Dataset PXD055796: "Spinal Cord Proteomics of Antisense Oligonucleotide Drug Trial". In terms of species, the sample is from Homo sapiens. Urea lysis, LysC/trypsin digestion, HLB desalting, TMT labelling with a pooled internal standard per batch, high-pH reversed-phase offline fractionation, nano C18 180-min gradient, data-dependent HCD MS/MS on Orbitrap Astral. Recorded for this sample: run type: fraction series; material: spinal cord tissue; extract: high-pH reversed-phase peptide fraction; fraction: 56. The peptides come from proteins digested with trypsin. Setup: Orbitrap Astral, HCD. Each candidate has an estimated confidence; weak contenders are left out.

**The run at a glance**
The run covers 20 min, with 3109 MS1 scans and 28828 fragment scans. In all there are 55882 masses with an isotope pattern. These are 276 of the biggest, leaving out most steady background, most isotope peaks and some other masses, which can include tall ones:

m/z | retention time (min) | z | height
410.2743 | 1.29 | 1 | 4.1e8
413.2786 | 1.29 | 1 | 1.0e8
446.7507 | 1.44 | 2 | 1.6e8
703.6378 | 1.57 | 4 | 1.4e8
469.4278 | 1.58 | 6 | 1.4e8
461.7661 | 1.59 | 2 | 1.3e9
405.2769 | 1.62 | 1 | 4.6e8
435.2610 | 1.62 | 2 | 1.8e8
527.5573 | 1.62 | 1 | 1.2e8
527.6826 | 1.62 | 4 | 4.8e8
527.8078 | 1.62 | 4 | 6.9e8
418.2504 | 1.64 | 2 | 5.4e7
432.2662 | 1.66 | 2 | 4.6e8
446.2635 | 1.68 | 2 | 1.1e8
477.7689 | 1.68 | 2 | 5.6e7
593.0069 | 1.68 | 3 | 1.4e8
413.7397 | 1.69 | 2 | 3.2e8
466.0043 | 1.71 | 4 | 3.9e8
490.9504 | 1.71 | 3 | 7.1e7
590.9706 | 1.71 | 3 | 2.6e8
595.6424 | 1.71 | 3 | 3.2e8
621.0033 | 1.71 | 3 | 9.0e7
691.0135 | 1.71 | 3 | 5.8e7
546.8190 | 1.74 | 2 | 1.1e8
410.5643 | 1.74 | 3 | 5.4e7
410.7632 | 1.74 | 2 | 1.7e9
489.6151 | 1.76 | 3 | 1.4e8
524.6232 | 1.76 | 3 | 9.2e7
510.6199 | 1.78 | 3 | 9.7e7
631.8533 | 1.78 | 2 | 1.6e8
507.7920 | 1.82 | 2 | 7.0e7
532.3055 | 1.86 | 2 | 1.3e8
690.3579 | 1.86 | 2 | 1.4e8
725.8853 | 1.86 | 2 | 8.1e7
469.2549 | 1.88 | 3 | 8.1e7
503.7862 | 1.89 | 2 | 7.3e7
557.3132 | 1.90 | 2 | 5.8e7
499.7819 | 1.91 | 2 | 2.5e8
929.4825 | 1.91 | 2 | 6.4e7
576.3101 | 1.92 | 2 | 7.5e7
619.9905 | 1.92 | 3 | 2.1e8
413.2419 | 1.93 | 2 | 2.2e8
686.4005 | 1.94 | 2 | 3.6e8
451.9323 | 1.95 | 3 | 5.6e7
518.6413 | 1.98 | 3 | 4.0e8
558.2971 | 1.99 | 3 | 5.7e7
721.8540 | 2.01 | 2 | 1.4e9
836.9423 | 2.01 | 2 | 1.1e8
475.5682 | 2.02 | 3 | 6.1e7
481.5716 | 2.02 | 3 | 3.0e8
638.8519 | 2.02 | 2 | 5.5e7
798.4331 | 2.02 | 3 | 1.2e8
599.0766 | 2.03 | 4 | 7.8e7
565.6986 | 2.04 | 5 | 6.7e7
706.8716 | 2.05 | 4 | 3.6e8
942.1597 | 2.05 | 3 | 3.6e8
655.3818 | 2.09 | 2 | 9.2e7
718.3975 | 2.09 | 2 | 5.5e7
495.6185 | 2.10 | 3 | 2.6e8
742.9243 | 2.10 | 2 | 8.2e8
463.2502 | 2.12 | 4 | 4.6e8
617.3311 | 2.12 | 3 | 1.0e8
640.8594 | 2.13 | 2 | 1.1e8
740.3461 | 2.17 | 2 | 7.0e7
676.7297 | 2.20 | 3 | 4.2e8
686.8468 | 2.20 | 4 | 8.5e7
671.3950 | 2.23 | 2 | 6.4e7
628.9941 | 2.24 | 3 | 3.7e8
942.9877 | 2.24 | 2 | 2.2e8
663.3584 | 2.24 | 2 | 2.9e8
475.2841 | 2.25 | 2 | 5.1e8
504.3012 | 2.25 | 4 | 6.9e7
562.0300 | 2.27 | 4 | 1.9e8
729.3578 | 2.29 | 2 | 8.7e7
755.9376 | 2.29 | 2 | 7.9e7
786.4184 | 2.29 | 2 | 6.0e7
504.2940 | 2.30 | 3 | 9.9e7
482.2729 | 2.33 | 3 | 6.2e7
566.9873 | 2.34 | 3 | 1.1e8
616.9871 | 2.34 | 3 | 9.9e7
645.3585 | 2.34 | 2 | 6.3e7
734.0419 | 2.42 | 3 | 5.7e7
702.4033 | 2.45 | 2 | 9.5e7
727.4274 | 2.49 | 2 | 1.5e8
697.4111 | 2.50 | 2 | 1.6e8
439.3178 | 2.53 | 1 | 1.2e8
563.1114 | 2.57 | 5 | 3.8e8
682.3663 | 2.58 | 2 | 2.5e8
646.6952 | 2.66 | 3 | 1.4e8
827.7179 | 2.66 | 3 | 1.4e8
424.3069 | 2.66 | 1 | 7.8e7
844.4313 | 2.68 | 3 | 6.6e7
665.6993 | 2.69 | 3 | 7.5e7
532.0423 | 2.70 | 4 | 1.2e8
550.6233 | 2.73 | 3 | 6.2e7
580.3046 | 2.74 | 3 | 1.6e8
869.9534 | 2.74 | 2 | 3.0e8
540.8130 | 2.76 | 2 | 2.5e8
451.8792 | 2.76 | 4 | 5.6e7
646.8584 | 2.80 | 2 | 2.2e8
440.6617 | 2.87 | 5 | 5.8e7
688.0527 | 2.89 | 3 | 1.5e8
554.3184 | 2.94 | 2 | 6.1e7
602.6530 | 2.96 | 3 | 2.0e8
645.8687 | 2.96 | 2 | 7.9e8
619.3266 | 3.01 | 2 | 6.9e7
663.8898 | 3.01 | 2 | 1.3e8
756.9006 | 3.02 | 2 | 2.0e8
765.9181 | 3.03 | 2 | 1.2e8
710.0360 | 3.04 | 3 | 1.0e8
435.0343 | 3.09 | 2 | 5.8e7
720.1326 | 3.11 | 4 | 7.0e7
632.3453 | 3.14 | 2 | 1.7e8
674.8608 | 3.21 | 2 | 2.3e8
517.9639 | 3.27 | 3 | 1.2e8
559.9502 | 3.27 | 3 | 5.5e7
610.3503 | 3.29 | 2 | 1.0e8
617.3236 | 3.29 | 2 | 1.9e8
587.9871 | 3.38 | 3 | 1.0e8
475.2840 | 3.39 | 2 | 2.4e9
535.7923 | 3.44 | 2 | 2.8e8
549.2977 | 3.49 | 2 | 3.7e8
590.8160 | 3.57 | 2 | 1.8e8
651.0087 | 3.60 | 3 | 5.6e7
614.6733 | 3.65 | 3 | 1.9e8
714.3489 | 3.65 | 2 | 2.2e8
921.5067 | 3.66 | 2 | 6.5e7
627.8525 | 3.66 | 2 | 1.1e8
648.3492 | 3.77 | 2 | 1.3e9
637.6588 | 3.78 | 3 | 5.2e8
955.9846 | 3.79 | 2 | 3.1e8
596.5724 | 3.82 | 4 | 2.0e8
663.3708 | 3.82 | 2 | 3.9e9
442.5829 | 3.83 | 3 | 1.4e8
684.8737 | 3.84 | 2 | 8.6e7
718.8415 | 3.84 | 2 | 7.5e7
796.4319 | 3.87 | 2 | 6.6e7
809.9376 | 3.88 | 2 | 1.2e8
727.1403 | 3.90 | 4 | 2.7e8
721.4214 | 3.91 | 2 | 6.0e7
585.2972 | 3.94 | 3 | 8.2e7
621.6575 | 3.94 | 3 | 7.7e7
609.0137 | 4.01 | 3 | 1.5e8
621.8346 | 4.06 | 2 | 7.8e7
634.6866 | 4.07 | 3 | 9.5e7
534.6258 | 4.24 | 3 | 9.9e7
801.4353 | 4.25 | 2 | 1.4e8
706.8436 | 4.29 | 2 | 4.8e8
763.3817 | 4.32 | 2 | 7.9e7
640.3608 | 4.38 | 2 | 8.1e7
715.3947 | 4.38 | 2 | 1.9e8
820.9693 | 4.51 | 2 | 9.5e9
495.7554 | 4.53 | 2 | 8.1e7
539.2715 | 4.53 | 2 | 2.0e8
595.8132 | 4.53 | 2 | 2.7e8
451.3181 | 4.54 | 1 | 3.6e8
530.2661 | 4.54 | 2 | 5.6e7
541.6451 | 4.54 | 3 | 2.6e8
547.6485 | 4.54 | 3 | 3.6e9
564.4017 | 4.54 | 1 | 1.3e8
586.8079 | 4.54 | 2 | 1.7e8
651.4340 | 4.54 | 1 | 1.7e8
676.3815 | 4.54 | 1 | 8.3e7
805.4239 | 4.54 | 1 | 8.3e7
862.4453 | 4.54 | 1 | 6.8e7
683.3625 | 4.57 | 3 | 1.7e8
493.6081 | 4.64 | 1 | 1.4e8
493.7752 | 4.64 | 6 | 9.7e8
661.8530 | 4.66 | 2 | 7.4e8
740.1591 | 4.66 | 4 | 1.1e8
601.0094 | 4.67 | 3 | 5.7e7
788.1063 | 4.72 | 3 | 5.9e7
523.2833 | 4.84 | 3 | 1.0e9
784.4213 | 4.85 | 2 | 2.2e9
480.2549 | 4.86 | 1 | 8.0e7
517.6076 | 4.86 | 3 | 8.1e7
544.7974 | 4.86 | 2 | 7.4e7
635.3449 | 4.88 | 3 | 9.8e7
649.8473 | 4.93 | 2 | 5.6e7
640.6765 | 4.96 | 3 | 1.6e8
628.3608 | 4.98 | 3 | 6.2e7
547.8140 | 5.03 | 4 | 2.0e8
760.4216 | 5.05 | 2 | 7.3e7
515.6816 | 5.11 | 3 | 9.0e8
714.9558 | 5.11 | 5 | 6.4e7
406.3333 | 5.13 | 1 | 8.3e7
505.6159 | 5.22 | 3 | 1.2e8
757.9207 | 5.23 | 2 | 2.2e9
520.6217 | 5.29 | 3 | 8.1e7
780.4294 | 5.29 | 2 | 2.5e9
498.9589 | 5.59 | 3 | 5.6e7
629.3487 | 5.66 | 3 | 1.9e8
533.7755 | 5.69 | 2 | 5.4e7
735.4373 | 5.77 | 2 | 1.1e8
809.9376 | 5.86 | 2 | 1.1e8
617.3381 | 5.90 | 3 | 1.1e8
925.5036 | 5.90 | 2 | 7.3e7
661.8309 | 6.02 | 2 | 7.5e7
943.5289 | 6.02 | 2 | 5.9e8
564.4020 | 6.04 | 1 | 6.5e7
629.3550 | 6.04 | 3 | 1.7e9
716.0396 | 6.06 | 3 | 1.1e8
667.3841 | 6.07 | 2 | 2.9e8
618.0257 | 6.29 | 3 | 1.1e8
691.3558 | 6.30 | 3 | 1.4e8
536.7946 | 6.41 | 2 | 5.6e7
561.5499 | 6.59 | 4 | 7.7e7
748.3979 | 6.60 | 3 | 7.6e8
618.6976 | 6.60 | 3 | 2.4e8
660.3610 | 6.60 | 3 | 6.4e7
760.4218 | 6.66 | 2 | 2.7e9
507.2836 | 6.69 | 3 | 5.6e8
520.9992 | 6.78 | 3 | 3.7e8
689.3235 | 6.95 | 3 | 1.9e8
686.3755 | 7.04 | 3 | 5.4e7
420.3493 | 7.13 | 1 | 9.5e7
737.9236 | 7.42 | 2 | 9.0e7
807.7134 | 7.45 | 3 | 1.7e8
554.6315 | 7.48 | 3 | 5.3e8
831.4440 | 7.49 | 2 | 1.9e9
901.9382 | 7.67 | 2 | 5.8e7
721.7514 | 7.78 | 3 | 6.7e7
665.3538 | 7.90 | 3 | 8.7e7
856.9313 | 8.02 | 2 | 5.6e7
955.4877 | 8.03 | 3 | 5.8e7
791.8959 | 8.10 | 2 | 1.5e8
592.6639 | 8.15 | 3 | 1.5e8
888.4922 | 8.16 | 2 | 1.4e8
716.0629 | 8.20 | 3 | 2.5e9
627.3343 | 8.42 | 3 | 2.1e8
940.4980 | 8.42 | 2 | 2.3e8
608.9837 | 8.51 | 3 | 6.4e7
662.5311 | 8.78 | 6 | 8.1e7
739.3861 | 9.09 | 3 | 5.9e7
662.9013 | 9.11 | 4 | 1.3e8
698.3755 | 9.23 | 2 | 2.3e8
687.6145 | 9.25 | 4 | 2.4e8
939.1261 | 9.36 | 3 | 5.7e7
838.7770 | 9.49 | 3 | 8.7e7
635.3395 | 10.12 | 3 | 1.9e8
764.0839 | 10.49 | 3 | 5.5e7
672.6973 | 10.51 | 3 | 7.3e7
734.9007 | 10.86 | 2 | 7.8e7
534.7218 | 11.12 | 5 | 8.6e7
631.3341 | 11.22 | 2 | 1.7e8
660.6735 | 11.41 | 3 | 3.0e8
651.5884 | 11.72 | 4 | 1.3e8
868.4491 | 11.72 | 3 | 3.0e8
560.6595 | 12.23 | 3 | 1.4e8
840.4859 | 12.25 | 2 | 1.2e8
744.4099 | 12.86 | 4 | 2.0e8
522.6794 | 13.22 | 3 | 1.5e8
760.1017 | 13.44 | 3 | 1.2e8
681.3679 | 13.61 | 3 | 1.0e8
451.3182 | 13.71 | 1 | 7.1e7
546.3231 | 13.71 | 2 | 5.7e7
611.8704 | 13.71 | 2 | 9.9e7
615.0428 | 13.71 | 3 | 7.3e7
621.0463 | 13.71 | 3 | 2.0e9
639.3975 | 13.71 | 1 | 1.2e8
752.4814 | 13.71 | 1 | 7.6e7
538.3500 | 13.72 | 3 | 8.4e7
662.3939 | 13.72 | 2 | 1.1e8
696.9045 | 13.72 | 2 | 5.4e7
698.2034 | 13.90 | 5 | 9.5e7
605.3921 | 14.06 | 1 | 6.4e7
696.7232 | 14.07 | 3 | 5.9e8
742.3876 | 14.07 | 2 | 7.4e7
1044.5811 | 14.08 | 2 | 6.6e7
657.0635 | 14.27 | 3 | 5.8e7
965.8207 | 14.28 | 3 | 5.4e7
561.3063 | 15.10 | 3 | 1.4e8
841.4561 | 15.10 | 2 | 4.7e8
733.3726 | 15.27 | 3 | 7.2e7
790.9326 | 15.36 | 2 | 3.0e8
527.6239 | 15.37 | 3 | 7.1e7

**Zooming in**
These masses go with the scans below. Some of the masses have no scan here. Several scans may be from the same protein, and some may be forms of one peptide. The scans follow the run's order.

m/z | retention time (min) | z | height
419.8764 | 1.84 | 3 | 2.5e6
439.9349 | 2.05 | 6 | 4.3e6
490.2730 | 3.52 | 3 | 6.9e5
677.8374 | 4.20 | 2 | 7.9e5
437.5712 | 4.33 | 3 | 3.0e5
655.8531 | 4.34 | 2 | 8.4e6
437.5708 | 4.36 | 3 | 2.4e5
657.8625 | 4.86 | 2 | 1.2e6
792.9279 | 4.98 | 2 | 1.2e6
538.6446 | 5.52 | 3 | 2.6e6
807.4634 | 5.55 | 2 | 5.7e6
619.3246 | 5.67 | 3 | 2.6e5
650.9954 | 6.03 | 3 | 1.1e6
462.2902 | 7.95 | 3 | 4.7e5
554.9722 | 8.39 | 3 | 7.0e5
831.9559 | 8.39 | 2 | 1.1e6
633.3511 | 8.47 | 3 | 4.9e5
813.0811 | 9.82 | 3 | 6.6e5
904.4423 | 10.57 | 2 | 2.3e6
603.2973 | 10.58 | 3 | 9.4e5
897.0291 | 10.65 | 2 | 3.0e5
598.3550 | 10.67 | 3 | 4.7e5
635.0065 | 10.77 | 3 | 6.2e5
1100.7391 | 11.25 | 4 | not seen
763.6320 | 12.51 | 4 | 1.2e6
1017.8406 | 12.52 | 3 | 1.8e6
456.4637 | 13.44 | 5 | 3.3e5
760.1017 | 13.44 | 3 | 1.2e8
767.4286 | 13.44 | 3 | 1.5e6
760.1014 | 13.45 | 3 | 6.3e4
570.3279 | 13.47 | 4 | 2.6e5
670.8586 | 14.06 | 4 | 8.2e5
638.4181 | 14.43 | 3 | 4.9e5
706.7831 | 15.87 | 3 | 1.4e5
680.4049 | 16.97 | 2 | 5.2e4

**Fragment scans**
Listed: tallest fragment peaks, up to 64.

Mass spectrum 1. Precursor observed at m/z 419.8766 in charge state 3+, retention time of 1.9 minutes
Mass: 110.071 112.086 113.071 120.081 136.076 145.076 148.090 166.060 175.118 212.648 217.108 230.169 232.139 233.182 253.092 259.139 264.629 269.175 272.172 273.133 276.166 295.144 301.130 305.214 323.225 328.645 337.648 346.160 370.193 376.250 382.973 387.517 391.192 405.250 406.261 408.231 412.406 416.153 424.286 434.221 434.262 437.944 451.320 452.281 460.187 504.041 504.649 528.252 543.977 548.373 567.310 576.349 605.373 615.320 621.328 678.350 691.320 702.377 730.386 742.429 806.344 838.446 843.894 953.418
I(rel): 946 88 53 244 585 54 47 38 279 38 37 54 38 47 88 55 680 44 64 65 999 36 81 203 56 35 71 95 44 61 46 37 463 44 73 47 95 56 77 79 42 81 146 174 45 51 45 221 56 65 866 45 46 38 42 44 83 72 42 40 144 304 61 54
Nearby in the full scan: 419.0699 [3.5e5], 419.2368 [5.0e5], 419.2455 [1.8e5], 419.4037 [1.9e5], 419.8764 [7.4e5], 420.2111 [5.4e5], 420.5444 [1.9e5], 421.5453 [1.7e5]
Best hit: (tmtpro)-FDYHDTR
Reliability: 0.99
Source protein: Septin-8 (SEPTIN8, Q92599)
Interpreted peaks: 175.118 is y1 | 276.166 is y2 | 391.192 is y3 | 528.252 is y4 | 264.629 is y4(2+) | 691.320 is y5 | 346.160 is y5(2+) | 806.344 is y6 | 452.281 is b1 | 567.310 is b2 | 434.221 is b4(2+) | 259.139 is y2-17 | 337.648 is y5-17(2+) | 424.286 is a1 | 702.377 is a3 | 253.092 is internal HD | 273.133 is internal YH-28 | 301.130 is internal YH | 416.153 is internal DYH | 110.071 is immonium H | 112.086 is immonium R-17 | 120.081 is immonium F | 136.076 is immonium Y | 305.214 is cleaved tag

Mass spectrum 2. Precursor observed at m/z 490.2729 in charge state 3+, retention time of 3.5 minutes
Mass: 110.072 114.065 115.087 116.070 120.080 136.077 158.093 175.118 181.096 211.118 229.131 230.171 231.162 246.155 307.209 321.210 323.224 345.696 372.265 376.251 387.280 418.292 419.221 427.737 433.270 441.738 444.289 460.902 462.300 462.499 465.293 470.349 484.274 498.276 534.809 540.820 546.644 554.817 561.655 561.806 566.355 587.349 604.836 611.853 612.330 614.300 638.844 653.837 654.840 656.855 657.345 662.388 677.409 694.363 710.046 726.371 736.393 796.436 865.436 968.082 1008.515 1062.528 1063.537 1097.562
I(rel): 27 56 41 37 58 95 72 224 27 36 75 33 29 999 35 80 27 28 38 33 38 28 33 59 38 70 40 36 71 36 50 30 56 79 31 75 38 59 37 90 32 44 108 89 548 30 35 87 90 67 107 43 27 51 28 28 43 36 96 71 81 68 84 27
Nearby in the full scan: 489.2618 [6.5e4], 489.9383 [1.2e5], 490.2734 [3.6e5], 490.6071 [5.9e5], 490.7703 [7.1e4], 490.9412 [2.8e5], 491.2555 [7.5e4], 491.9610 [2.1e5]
Best hit: (tmtpro)-RYEEILDAR
Reliability: 0.99
Source protein: Golgin subfamily A member 4 (GOLGA4, Q13439)
Interpreted peaks: 175.118 is y1 | 246.155 is y2 | 181.096 is y3(2+) | 587.349 is y5 | 231.162 is b1(2+) | 441.738 is b4(2+) | 498.276 is b5(2+) | 554.817 is b6(2+) | 612.330 is b7(2+) | 158.093 is y1-17 | 229.131 is y2-17 | 736.393 is b3-17 | 865.436 is b4-17 | 638.844 is b8-18(2+) | 136.077 is immonium Y

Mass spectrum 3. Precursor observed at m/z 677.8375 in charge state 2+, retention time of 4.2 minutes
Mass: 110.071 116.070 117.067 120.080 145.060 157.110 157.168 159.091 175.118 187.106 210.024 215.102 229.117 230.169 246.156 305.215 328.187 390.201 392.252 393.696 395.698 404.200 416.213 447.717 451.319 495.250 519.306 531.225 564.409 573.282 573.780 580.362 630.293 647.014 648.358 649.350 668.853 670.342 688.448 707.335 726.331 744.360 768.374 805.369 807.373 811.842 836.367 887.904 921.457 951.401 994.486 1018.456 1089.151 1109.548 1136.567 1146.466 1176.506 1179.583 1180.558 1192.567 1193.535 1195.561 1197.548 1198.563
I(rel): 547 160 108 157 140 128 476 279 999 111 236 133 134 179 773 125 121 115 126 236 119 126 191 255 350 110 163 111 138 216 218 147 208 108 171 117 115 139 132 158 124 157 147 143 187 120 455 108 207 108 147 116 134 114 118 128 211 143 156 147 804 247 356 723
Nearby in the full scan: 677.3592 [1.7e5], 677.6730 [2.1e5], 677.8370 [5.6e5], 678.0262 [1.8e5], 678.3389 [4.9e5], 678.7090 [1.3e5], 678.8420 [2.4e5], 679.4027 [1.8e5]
Best hit: (tmtpro)-VDESC(cam)VWR
Reliability: 0.95
Source protein: Ribosome quality control complex subunit NEMF (NEMF, O60524)
Interpreted peaks: 175.118 is y1 | 707.335 is y5 | 836.367 is y6 | 951.401 is y7 | 519.306 is b2 | 648.358 is b3 | 994.486 is b6 | 1180.558 is b7 | 159.091 is immonium W | 305.215 is cleaved tag

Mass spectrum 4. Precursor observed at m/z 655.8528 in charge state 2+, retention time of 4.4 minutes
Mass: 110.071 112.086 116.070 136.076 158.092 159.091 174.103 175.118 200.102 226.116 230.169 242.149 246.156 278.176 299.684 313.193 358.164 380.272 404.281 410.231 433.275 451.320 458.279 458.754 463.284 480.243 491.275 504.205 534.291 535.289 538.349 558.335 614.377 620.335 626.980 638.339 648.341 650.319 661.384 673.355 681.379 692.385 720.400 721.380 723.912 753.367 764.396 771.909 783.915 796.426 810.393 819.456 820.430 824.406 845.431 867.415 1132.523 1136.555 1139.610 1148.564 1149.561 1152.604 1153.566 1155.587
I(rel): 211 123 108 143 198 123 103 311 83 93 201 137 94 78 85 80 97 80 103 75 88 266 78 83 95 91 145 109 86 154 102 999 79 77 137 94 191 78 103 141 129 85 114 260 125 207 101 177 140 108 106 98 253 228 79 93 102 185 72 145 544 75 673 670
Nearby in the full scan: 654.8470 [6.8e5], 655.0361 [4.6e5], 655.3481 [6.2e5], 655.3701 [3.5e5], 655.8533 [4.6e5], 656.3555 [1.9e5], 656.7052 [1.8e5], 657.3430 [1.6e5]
Best hit: (tmtpro)-GEFDALQAR
Reliability: 0.99
Source protein: Endoplasmic reticulum metallopeptidase 1 (ERMP1, Q7Z2K6)
Interpreted peaks: 175.118 is y1 | 246.156 is y2 | 558.335 is y5 | 673.355 is y6 | 820.430 is y7 | 491.275 is b2 | 638.339 is b3 | 753.367 is b4 | 824.406 is b5 | 158.092 is y1-17 | 620.335 is b3-18 | 463.284 is a2 | 112.086 is immonium R-17

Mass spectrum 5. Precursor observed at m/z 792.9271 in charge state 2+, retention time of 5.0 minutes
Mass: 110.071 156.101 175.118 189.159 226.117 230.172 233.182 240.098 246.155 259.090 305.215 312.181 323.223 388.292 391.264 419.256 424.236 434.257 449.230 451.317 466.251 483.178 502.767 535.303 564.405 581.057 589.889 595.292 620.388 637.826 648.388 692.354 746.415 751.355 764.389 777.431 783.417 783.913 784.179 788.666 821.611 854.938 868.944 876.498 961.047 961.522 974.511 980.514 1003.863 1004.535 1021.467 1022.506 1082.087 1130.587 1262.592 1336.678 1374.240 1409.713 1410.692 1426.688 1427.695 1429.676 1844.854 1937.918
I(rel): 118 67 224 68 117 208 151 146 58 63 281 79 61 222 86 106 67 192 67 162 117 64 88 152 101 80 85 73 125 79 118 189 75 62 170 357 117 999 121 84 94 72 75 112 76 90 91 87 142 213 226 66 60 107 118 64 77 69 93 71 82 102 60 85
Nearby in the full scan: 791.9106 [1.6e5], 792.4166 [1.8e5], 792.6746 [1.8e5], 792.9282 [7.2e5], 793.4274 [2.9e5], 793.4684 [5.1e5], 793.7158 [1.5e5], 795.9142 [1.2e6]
Best hit: (tmtpro)-NWEGDDIK(tmtpro)
Reliability: 0.95
Source protein: Isoform 1 of Rho guanine nucleotide exchange factor 7 (ARHGEF7, Q14155-1) (or a close relative)
Interpreted peaks: 451.317 is y1 | 564.405 is y2 | 980.514 is y6 | 419.256 is b1 | 1021.467 is b6 | 777.431 is y4-17 | 391.264 is a1 | 783.913 is p-18(2+) | 305.215 is cleaved tag

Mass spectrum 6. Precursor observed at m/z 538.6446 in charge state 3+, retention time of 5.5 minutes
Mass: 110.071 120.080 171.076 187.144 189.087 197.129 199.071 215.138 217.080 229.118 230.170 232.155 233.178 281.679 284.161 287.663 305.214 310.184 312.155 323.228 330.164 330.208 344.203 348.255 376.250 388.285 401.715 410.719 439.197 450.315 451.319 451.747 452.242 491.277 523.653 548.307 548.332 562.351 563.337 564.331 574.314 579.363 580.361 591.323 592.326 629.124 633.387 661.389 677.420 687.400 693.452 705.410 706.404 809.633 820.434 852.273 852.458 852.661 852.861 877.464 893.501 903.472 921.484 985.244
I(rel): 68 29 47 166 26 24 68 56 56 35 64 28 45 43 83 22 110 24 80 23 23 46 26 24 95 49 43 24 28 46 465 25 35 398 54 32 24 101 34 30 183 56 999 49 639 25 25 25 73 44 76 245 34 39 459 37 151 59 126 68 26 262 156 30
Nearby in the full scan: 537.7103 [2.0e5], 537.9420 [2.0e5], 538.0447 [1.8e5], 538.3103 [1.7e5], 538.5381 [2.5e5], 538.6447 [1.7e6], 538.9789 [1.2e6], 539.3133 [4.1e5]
Best hit: (tmtpro)-ADTIDTIEK(tmtpro)
Reliability: 0.99
Source protein: Ubiquitin carboxyl-terminal hydrolase 15 (USP15, Q9Y4E8)
Interpreted peaks: 451.319 is y1 | 580.361 is y2 | 693.452 is y3 | 376.250 is b1 | 491.277 is b2 | 592.326 is b3 | 705.410 is b4 | 820.434 is b5 | 921.484 is b6 | 562.351 is y2-18 | 563.337 is y2-17 | 281.679 is y2-18(2+) | 574.314 is b3-18 | 687.400 is b4-18 | 903.472 is b6-18 | 348.255 is a1 | 564.331 is a3 | 187.144 is internal TI-28 | 189.087 is internal DT-28 | 197.129 is internal TI-18 | 199.071 is internal DT-18 | 215.138 is internal TI | 217.080 is internal DT | 229.118 is internal ID | 312.155 is internal DTI-18 | 330.164 is internal DTI | 305.214 is cleaved tag

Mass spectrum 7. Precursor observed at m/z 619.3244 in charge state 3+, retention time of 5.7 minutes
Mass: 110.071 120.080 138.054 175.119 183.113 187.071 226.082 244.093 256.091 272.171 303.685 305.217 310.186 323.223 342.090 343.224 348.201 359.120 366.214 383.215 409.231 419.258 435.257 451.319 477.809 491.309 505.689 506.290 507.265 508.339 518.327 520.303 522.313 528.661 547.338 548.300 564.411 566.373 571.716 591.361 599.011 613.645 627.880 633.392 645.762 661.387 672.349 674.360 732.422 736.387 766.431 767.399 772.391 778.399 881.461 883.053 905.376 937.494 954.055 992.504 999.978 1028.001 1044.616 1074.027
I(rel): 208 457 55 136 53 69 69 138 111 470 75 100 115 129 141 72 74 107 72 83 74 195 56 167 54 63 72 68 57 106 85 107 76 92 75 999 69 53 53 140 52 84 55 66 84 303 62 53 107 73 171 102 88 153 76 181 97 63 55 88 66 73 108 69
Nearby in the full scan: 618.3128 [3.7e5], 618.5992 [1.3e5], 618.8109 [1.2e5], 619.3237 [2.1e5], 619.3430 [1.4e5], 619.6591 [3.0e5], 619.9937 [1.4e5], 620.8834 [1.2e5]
Best hit: (tmtpro)-NELADQDFPLHPR
Reliability: 0.99
Source protein: Tripartite motif-containing protein 2 (TRIM2, Q9C040)
Interpreted peaks: 175.119 is y1 | 272.171 is y2 | 409.231 is y3 | 522.313 is y4 | 310.186 is y5(2+) | 766.431 is y6 | 881.461 is y7 | 419.258 is b1 | 548.300 is b2 | 661.387 is b3 | 732.422 is b4 | 992.504 is y8-17 | 520.303 is a2 | 633.392 is a3 | 613.645 is p-17(3+) | 187.071 is internal AD | 244.093 is internal DQ | 348.201 is internal PLH | 359.120 is internal DQD | 110.071 is immonium H | 120.080 is immonium F | 305.217 is cleaved tag

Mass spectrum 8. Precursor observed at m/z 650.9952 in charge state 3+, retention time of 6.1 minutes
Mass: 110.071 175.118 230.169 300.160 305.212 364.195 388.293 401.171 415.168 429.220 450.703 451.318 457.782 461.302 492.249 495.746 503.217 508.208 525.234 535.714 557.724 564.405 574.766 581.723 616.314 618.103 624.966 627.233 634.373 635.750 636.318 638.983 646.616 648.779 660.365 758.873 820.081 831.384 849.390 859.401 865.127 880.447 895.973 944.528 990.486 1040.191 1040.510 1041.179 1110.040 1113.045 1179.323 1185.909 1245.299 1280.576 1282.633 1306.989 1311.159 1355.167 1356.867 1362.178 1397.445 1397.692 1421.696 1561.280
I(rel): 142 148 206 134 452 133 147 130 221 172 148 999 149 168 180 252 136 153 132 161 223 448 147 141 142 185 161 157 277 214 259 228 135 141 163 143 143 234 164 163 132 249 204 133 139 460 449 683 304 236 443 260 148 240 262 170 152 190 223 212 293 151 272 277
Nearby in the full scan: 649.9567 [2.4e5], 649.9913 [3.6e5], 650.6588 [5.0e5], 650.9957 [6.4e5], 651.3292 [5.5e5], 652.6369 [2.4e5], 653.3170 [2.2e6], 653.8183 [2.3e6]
Best hit: none found

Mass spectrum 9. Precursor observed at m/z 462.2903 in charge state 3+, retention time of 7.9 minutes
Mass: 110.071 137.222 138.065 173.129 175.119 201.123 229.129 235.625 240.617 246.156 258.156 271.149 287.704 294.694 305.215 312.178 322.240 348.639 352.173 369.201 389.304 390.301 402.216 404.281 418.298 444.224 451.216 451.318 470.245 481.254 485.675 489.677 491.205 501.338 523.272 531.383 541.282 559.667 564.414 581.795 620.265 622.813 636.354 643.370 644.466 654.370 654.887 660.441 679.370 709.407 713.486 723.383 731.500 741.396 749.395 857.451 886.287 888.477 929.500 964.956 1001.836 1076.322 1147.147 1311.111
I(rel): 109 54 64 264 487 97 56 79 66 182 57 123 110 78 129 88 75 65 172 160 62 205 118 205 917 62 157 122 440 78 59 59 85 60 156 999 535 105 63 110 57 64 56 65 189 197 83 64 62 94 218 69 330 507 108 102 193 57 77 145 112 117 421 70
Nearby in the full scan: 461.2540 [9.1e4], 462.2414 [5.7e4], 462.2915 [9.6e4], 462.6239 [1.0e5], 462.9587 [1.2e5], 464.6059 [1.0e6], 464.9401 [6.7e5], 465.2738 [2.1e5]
Best hit: (tmtpro)-ILISLATGHR
Reliability: 0.99
Source protein: Annexin A6 (ANXA6, P08133)
Interpreted peaks: 175.119 is y1 | 312.178 is y2 | 369.201 is y3 | 470.245 is y4 | 235.625 is y4(2+) | 541.282 is y5 | 271.149 is y5(2+) | 654.370 is y6 | 741.396 is y7 | 418.298 is b1 | 531.383 is b2 | 644.466 is b3 | 731.500 is b4 | 352.173 is y3-17 | 523.272 is y5-18 | 636.354 is y6-18 | 723.383 is y7-18 | 713.486 is b4-18 | 390.301 is a1 | 173.129 is internal IS-28 | 201.123 is internal IS | 110.071 is immonium H | 305.215 is cleaved tag

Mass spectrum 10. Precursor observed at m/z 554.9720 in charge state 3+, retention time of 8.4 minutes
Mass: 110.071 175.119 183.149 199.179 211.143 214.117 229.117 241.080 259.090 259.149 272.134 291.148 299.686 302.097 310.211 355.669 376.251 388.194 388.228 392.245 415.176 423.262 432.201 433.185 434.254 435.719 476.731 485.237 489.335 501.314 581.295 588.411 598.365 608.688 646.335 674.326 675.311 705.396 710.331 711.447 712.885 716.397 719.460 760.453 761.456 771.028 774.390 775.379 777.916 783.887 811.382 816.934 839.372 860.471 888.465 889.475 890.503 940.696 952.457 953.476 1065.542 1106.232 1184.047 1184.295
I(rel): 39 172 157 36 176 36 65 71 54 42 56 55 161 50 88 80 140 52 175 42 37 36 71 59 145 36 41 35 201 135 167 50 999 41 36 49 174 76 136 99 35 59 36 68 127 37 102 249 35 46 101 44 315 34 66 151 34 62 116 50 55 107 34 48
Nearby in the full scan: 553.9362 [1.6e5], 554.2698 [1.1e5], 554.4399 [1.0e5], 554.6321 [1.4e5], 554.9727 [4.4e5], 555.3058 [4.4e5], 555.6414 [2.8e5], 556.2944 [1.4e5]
Best hit: (tmtpro)-EM(ox)EELIPLVNR
Reliability: 0.99
Source protein: Dynamin-3 (DNM3, Q9UQ16)
Interpreted peaks: 175.119 is y1 | 388.228 is y3 | 501.314 is y4 | 598.365 is y5 | 299.686 is y5(2+) | 711.447 is y6 | 434.254 is b1 | 581.295 is b2 | 710.331 is b3 | 839.372 is b4 | 952.457 is b5 | 1065.542 is b6 | 272.134 is y2-17 | 646.335 is b3-64 | 775.379 is b4-64 | 888.465 is b5-64 | 811.382 is a4 | 183.149 is internal IP-28 | 211.143 is internal IP | 214.117 is internal VN | 241.080 is internal EE-18 | 259.090 is internal EE | 310.211 is internal PLV

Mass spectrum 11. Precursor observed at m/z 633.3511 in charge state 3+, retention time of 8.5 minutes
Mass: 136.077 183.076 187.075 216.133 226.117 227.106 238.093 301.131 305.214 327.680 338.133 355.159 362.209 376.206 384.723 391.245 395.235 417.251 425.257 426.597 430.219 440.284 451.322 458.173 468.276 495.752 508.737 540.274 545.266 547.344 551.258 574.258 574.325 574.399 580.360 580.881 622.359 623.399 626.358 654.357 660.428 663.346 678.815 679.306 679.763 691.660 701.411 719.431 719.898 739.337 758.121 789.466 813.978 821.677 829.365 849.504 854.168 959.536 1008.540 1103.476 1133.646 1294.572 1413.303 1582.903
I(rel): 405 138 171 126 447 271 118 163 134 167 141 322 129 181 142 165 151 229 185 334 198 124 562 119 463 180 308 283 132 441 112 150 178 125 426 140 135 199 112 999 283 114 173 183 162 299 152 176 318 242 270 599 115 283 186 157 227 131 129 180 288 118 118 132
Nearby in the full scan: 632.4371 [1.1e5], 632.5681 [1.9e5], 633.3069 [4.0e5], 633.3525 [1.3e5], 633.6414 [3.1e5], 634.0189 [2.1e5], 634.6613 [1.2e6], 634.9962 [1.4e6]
Best hit: (tmtpro)-ELLEMEPETAK(tmtpro)
Reliability: 0.99
Source protein: Endoribonuclease Dicer (DICER1, Q9UPY3)
Interpreted peaks: 451.322 is y1 | 849.504 is y5 | 425.257 is y5(2+) | 547.344 is b2 | 660.428 is b3 | 789.466 is b4 | 305.214 is cleaved tag

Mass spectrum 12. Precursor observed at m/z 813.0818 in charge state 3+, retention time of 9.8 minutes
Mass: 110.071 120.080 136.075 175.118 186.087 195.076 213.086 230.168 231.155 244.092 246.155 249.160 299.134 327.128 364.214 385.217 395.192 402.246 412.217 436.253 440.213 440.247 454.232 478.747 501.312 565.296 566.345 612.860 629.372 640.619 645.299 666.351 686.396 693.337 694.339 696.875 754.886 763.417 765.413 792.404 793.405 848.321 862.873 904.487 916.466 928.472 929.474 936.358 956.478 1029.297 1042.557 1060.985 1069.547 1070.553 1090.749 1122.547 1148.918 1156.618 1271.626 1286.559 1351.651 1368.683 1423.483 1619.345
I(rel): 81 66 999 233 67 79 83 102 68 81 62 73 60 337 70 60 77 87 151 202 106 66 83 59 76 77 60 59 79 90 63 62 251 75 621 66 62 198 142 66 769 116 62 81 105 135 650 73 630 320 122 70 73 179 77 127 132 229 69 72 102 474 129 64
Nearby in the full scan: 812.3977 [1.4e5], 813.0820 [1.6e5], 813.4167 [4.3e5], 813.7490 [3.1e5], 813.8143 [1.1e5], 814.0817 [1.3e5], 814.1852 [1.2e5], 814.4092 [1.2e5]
Best hit: (tmtpro)-MEEVYLPDNINEGQVQVR
Reliability: 0.99
Source protein: Prostaglandin reductase 2 (PTGR2, Q8N8N7)
Interpreted peaks: 175.118 is y1 | 402.246 is y3 | 501.312 is y4 | 629.372 is y5 | 686.396 is y6 | 929.474 is y8 | 1042.557 is y9 | 1271.626 is y11 | 1368.683 is y12 | 436.253 is b1 | 565.296 is b2 | 694.339 is b3 | 793.405 is b4 | 956.478 is b5 | 1069.547 is b6 | 385.217 is y3-17 | 1351.651 is y12-17 | 666.351 is a3 | 765.413 is a4 | 928.472 is a5 | 186.087 is internal GQ | 213.086 is internal PD | 244.092 is internal NE | 327.128 is internal PDN | 440.213 is internal LPDN | 136.075 is immonium Y

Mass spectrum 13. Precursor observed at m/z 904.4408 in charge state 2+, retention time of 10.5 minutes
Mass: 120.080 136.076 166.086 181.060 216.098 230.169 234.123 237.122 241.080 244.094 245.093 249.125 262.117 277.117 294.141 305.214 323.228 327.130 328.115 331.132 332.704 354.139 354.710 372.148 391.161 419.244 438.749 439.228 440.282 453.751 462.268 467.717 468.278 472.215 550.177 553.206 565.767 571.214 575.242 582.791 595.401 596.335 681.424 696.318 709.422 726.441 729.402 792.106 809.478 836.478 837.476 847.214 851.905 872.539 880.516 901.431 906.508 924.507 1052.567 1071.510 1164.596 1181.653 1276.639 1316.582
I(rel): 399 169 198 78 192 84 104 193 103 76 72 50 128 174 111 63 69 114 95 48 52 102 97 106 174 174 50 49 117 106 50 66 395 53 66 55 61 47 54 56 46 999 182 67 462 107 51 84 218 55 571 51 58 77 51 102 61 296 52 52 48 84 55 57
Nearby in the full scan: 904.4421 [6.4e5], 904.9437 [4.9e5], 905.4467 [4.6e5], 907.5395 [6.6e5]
Best hit: (tmtpro)-YQLQSQENFEAF
Reliability: 0.99
Source protein: Fatty acid-binding protein, liver (FABP1, P07148)
Interpreted peaks: 166.086 is y1 | 237.122 is y2 | 468.278 is b1 | 596.335 is b2 | 709.422 is b3 | 837.476 is b4 | 924.507 is b5 | 1052.567 is b6 | 906.508 is b5-18 | 440.282 is a1 | 681.424 is a3 | 809.478 is a4 | 216.098 is internal QS | 234.123 is internal NF-28 | 244.094 is internal EN | 249.125 is internal FE-28 | 262.117 is internal NF | 277.117 is internal FE | 354.139 is internal QEN-18 | 372.148 is internal QEN | 391.161 is internal ENF | 120.080 is immonium F | 136.076 is immonium Y | 305.214 is cleaved tag

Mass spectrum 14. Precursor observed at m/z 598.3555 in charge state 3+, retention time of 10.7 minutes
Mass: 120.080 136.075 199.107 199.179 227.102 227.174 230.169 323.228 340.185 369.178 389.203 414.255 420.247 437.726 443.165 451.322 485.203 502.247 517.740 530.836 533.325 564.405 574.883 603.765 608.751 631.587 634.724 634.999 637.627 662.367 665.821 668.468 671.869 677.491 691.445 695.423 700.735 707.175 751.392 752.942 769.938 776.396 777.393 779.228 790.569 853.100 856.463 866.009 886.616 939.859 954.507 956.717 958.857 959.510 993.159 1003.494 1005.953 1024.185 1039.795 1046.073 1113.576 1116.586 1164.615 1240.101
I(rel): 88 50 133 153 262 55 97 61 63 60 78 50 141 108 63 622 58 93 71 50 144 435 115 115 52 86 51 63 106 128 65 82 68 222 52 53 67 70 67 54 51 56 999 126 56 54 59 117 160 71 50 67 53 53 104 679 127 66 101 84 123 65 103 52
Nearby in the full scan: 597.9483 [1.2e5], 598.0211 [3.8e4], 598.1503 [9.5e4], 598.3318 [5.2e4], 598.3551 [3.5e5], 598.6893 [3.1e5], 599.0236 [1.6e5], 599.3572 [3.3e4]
Best hit: (tmtpro)-DIEDPELIIK(tmtpro)
Reliability: 0.99
Source protein: Osmosensitive cation channel TMEM63C (TMEM63C, Q9P1W3)
Interpreted peaks: 451.322 is y1 | 564.405 is y2 | 677.491 is y3 | 790.569 is y4 | 420.247 is b1 | 533.325 is b2 | 662.367 is b3 | 777.393 is b4 | 1003.494 is b6 | 1116.586 is b7 | 199.107 is internal PE-28 | 199.179 is internal LI-28 | 227.102 is internal PE | 227.174 is internal LI | 340.185 is internal PEL

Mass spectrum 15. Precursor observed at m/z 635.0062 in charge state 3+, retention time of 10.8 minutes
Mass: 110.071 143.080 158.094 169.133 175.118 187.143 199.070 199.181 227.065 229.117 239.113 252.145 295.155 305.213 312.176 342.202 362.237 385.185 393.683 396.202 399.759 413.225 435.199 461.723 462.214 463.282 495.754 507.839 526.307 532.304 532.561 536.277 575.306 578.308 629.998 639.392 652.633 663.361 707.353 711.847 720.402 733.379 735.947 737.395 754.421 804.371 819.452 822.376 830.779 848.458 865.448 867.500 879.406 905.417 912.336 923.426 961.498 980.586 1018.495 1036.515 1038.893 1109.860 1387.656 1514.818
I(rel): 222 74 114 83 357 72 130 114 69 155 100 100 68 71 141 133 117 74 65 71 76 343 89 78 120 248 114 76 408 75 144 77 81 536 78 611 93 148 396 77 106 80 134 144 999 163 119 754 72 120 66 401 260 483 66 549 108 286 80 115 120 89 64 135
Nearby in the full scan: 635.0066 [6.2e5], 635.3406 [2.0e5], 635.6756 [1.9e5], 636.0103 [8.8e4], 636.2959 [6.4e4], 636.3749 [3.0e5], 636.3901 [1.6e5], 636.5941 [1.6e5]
Best hit: (tmtpro)-GTDEDTIIDIITHR
Reliability: 0.99
Source protein: Annexin A6 (ANXA6, P08133)
Interpreted peaks: 175.118 is y1 | 312.176 is y2 | 413.225 is y3 | 526.307 is y4 | 639.392 is y5 | 754.421 is y6 | 867.500 is y7 | 980.586 is y8 | 663.361 is y11(2+) | 362.237 is b1 | 463.282 is b2 | 578.308 is b3 | 707.353 is b4 | 822.376 is b5 | 923.426 is b6 | 1036.515 is b7 | 158.094 is y1-17 | 295.155 is y2-17 | 396.202 is y3-17 | 737.395 is y6-17 | 804.371 is b5-18 | 905.417 is b6-18 | 1018.495 is b7-18 | 229.117 is internal ID | 239.113 is internal TH | 342.202 is internal IID | 110.071 is immonium H | 305.213 is cleaved tag

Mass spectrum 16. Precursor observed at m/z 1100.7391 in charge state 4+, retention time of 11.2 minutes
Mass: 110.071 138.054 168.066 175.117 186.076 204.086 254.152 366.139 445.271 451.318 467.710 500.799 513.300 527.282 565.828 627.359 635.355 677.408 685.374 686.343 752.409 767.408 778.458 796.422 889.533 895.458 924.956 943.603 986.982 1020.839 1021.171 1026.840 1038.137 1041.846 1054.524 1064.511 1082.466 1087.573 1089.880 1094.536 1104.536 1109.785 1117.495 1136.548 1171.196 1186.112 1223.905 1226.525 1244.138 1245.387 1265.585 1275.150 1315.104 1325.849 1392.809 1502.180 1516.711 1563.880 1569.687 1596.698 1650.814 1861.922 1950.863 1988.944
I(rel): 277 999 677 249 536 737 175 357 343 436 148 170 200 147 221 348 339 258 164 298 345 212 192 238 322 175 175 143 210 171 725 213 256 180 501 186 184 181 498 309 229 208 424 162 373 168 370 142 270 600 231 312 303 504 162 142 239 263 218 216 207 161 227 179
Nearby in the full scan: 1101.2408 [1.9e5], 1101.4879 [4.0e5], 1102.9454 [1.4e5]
Best hit: unidentified

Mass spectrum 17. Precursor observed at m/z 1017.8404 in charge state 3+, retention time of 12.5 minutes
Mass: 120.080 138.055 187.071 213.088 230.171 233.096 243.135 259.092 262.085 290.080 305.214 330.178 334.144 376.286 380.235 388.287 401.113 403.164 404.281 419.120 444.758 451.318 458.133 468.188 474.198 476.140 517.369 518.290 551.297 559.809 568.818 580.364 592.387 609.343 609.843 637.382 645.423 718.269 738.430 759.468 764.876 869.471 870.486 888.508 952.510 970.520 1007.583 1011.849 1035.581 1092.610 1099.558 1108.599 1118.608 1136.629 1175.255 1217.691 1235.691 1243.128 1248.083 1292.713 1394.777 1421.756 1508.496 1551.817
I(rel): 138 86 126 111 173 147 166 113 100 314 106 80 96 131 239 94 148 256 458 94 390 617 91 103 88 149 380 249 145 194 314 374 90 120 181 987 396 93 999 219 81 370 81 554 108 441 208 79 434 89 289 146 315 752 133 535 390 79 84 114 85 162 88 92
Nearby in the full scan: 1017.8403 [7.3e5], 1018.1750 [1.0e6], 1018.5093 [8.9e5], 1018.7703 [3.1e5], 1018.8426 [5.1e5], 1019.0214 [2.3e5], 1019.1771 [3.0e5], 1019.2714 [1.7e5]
Best hit: (tmtpro)-VIQNEFTVGEEC(cam)ELETMTGEK(tmtpro)
Reliability: 0.99
Source protein: Fatty acid-binding protein, liver (FABP1, P07148) (or a close relative)
Interpreted peaks: 451.318 is y1 | 580.364 is y2 | 637.382 is y3 | 738.430 is y4 | 869.471 is y5 | 970.520 is y6 | 1099.558 is y7 | 404.281 is b1 | 517.369 is b2 | 645.423 is b3 | 759.468 is b4 | 888.508 is b5 | 1035.581 is b6 | 1136.629 is b7 | 1235.691 is b8 | 1292.713 is b9 | 1421.756 is b10 | 952.510 is y6-18 | 1118.608 is b7-18 | 1217.691 is b8-18 | 376.286 is a1 | 1007.583 is a6 | 187.071 is internal GE | 233.096 is internal TM | 243.135 is internal EL | 259.092 is internal EE | 262.085 is internal EC(cam)-28 | 290.080 is internal EC(cam) | 334.144 is internal TMT | 401.113 is internal EEC(cam)-18 | 403.164 is internal C(cam)EL | 419.120 is internal EEC(cam) | 476.140 is internal GEEC(cam) | 120.080 is immonium F | 305.214 is cleaved tag

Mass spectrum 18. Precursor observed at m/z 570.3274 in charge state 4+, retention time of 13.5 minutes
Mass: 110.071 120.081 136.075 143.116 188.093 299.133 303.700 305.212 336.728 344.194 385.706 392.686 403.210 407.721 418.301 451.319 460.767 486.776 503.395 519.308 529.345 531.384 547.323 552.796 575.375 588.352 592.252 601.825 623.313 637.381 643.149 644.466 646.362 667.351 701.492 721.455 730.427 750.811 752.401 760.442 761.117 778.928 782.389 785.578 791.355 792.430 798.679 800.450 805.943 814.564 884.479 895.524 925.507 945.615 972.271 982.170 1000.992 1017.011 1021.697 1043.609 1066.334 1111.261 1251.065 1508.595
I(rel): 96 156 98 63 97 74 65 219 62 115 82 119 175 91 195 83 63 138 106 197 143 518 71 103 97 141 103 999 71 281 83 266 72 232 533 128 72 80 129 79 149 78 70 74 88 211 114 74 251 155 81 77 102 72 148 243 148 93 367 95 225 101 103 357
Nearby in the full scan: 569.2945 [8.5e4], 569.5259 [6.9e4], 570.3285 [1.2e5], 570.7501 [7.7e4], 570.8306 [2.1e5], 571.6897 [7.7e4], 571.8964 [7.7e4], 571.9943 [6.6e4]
Best hit: (tmtpro)-LILGLMMPPAHYDAK(tmtpro)
Reliability: 0.99
Source protein: Annexin A6 (ANXA6, P08133)
Interpreted peaks: 451.319 is y1 | 637.381 is y3 | 800.450 is y4 | 601.825 is y8(2+) | 667.351 is y9(2+) | 418.301 is b1 | 531.384 is b2 | 644.466 is b3 | 701.492 is b4 | 814.564 is b5 | 945.615 is b6 | 503.395 is a2 | 403.210 is internal PPAH | 110.071 is immonium H | 136.075 is immonium Y

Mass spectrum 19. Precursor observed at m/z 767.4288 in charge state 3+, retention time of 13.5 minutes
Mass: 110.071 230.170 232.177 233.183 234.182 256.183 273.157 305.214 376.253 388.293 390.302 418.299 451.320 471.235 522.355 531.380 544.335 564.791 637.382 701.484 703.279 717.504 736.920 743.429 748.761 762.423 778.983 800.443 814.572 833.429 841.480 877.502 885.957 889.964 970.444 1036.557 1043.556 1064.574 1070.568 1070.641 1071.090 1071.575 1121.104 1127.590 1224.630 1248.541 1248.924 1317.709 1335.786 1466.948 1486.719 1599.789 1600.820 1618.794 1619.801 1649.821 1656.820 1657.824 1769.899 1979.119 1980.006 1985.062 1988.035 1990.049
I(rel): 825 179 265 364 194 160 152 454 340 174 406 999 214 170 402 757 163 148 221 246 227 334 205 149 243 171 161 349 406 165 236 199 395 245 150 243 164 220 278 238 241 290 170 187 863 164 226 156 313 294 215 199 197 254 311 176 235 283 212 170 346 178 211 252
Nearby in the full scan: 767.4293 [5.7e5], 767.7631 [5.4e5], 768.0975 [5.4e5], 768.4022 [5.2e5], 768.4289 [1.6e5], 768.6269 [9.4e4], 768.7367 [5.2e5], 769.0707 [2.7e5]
Best hit: unknown

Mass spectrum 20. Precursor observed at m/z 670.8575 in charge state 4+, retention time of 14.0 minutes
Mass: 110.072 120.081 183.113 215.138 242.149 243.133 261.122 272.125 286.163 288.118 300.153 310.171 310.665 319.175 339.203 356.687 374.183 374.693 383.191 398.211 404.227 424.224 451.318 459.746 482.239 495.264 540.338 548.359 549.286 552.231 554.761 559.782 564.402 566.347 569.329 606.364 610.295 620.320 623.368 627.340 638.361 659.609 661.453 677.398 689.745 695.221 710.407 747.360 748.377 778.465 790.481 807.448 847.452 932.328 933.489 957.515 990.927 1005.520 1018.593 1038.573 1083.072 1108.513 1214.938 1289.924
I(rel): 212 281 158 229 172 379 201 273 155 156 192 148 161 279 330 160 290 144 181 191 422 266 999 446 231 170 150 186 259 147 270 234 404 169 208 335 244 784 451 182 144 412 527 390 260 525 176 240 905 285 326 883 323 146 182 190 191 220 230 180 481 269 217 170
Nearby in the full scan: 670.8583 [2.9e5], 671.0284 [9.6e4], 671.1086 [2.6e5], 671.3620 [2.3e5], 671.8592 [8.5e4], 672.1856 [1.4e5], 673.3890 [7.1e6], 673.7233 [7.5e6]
Best hit: (tmtpro)-EDAQVAAEILEIADTPSGDK(tmtpro)
Reliability: 0.90
Source protein: Annexin A6 (ANXA6, P08133)
Interpreted peaks: 451.318 is y1 | 566.347 is y2 | 623.368 is y3 | 710.407 is y4 | 807.448 is y5 | 404.227 is y5(2+) | 549.286 is b2 | 620.320 is b3 | 748.377 is b4 | 847.452 is b5 | 1005.520 is y7-18 | 242.149 is internal VAA | 272.125 is internal AAE | 288.118 is internal ADT | 300.153 is internal IAD
Probable second peptide in the scan: (tmtpro)-AMVALIDVFHQYSGR (3+, m/z 671.03): 606.364 is b3 | 610.295 is y5 | 677.398 is b4 | 790.481 is b5 | 1018.593 is b7 | 1108.513 is y9

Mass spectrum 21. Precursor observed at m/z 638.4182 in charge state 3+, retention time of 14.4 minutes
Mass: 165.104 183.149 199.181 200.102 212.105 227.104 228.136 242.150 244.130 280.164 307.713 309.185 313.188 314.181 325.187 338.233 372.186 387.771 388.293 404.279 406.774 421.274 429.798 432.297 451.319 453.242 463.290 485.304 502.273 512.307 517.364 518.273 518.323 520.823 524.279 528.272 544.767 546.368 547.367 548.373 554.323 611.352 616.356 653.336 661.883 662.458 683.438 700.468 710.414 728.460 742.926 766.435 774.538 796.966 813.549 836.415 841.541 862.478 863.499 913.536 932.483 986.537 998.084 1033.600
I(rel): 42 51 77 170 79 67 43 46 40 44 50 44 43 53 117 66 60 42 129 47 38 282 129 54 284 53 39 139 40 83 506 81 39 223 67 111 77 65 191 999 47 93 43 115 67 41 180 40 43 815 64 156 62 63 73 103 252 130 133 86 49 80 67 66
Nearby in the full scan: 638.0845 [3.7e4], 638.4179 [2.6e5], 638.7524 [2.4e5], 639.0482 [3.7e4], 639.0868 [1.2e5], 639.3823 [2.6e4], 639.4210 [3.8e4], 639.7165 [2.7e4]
Best hit: (tmtpro)-TMK(tmtpro)K(ac)LLPK(tmtpro)
Reliability: 0.40
Runners-up: other (0.60)
Source protein: Isoform 1 of Rho guanine nucleotide exchange factor 7 (ARHGEF7, Q14155-1) (or a close relative), if the peptide is right
Interpreted peaks: 451.319 is y1 | 548.373 is y2 | 774.538 is y4 | 387.771 is y4(2+) | 485.304 is b3(2+) | 683.438 is b6(2+)

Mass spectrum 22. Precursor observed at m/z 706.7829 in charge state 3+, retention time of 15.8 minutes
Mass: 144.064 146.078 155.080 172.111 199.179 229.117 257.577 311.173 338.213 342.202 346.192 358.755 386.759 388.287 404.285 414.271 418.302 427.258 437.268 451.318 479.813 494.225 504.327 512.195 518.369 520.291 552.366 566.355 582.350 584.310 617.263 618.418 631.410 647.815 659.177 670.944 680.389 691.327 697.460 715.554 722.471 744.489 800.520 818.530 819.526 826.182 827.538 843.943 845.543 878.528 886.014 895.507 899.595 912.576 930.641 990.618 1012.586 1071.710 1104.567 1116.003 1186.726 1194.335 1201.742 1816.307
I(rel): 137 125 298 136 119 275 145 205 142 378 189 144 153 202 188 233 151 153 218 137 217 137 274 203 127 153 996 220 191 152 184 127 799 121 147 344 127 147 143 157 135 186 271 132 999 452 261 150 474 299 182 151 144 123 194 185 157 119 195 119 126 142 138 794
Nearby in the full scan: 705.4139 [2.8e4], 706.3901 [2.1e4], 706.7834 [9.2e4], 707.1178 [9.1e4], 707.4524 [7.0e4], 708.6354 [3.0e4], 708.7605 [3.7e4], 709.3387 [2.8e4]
Best hit: (tmtpro)-VLNLTLIDLPGITK(tmtpro)
Reliability: 0.99
Source protein: Dynamin-3 (DNM3, Q9UQ16) (or a close relative)
Interpreted peaks: 451.318 is y1 | 552.366 is y2 | 722.471 is y4 | 819.526 is y5 | 404.285 is b1 | 631.410 is b3 | 744.489 is b4 | 845.543 is b5 | 1071.710 is b7 | 1186.726 is b8 | 827.538 is b5-18 | 342.202 is internal LID

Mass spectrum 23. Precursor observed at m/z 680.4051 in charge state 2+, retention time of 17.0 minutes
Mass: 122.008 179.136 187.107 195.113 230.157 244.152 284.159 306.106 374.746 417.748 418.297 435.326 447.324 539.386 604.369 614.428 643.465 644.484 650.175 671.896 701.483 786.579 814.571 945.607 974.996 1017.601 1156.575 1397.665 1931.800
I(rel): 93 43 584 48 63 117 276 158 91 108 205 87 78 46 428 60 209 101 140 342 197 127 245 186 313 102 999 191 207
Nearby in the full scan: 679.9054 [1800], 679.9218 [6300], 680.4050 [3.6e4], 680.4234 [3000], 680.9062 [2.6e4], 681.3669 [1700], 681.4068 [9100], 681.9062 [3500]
Compared with scan 18, this peptide measures about 918.48 Da lighter. Recurring here: scan 18's b1, b4, b5 and b6.
Best hit: (tmtpro)-LILGLMMPPA
Reliability: 0.99
Source protein: Annexin A6 (ANXA6, P08133)
Interpreted peaks: 187.107 is y2 | 284.159 is y3 | 418.297 is b1 | 701.483 is b4 | 814.571 is b5 | 945.607 is b6 | 786.579 is a5 | 671.896 is p-17(2+)

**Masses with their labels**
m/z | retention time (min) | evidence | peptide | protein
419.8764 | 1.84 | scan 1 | (tmtpro)-FDYHDTR | SEPTIN8
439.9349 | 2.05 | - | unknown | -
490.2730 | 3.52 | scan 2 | (tmtpro)-RYEEILDAR | GOLGA4
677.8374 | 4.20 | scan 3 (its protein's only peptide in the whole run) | (tmtpro)-VDESC(cam)VWR | NEMF (rests on one peptide)
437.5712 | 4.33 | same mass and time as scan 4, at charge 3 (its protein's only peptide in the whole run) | (tmtpro)-GEFDALQAR | ERMP1 (rests on one peptide)
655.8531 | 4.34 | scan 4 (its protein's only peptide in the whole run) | (tmtpro)-GEFDALQAR | ERMP1 (rests on one peptide)
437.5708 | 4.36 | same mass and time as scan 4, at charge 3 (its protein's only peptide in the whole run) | (tmtpro)-GEFDALQAR | ERMP1 (rests on one peptide)
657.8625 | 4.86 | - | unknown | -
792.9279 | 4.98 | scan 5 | (tmtpro)-NWEGDDIK(tmtpro) | ARHGEF7 (or a close relative)
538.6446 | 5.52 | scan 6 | (tmtpro)-ADTIDTIEK(tmtpro) | USP15
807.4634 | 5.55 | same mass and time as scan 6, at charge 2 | (tmtpro)-ADTIDTIEK(tmtpro) | USP15
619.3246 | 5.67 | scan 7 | (tmtpro)-NELADQDFPLHPR | TRIM2
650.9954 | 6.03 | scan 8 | unknown | -
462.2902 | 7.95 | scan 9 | (tmtpro)-ILISLATGHR | ANXA6
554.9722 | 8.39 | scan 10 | (tmtpro)-EM(ox)EELIPLVNR | DNM3
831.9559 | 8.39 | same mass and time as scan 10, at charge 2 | (tmtpro)-EM(ox)EELIPLVNR | DNM3
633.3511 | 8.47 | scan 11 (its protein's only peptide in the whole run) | (tmtpro)-ELLEMEPETAK(tmtpro) | DICER1 (rests on one peptide)
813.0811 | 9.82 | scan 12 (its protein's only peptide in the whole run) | (tmtpro)-MEEVYLPDNINEGQVQVR | PTGR2 (rests on one peptide)
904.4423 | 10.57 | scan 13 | (tmtpro)-YQLQSQENFEAF | FABP1
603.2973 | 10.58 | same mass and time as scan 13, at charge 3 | (tmtpro)-YQLQSQENFEAF | FABP1
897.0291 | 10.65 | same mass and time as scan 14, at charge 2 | (tmtpro)-DIEDPELIIK(tmtpro) | TMEM63C
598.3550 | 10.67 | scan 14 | (tmtpro)-DIEDPELIIK(tmtpro) | TMEM63C
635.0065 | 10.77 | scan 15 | (tmtpro)-GTDEDTIIDIITHR | ANXA6
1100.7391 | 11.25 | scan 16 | unknown | -
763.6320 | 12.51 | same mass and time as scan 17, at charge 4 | (tmtpro)-VIQNEFTVGEEC(cam)ELETMTGEK(tmtpro) | FABP1 (or a close relative)
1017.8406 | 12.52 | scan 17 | (tmtpro)-VIQNEFTVGEEC(cam)ELETMTGEK(tmtpro) | FABP1 (or a close relative)
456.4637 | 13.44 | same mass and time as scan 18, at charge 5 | (tmtpro)-LILGLMMPPAHYDAK(tmtpro) | ANXA6
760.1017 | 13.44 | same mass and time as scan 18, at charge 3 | (tmtpro)-LILGLMMPPAHYDAK(tmtpro) | ANXA6
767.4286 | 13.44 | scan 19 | unknown | -
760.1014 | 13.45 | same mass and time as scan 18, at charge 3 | (tmtpro)-LILGLMMPPAHYDAK(tmtpro) | ANXA6
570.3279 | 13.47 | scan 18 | (tmtpro)-LILGLMMPPAHYDAK(tmtpro) | ANXA6
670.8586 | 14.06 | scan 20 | (tmtpro)-EDAQVAAEILEIADTPSGDK(tmtpro) | ANXA6
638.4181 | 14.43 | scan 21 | (tmtpro)-TMK(tmtpro)K(ac)LLPK(tmtpro) (only a guess) | ARHGEF7 (or a close relative), if the peptide is right
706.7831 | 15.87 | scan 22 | (tmtpro)-VLNLTLIDLPGITK(tmtpro) | DNM3 (or a close relative)
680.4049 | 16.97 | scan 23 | (tmtpro)-LILGLMMPPA | ANXA6

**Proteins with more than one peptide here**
- Scans 9, 15, 18, 20 and 23: 5 peptides of Annexin A6 (ANXA6, P08133). These scans cover residues 380-393, 428-442, 500-509 and 521-540 of its 673 residues.
- Scans 10 and 22: 2 peptides of Dynamin-3 (DNM3, Q9UQ16). These scans cover residues 5-15 and 129-142 of its 869 residues. 1 of the peptides could also come from a close relative.
- Scans 13 and 17: 2 peptides of Fatty acid-binding protein, liver (FABP1, P07148). These scans cover residues 7-18 and 58-78 of its 127 residues. 1 of the peptides could also come from a close relative.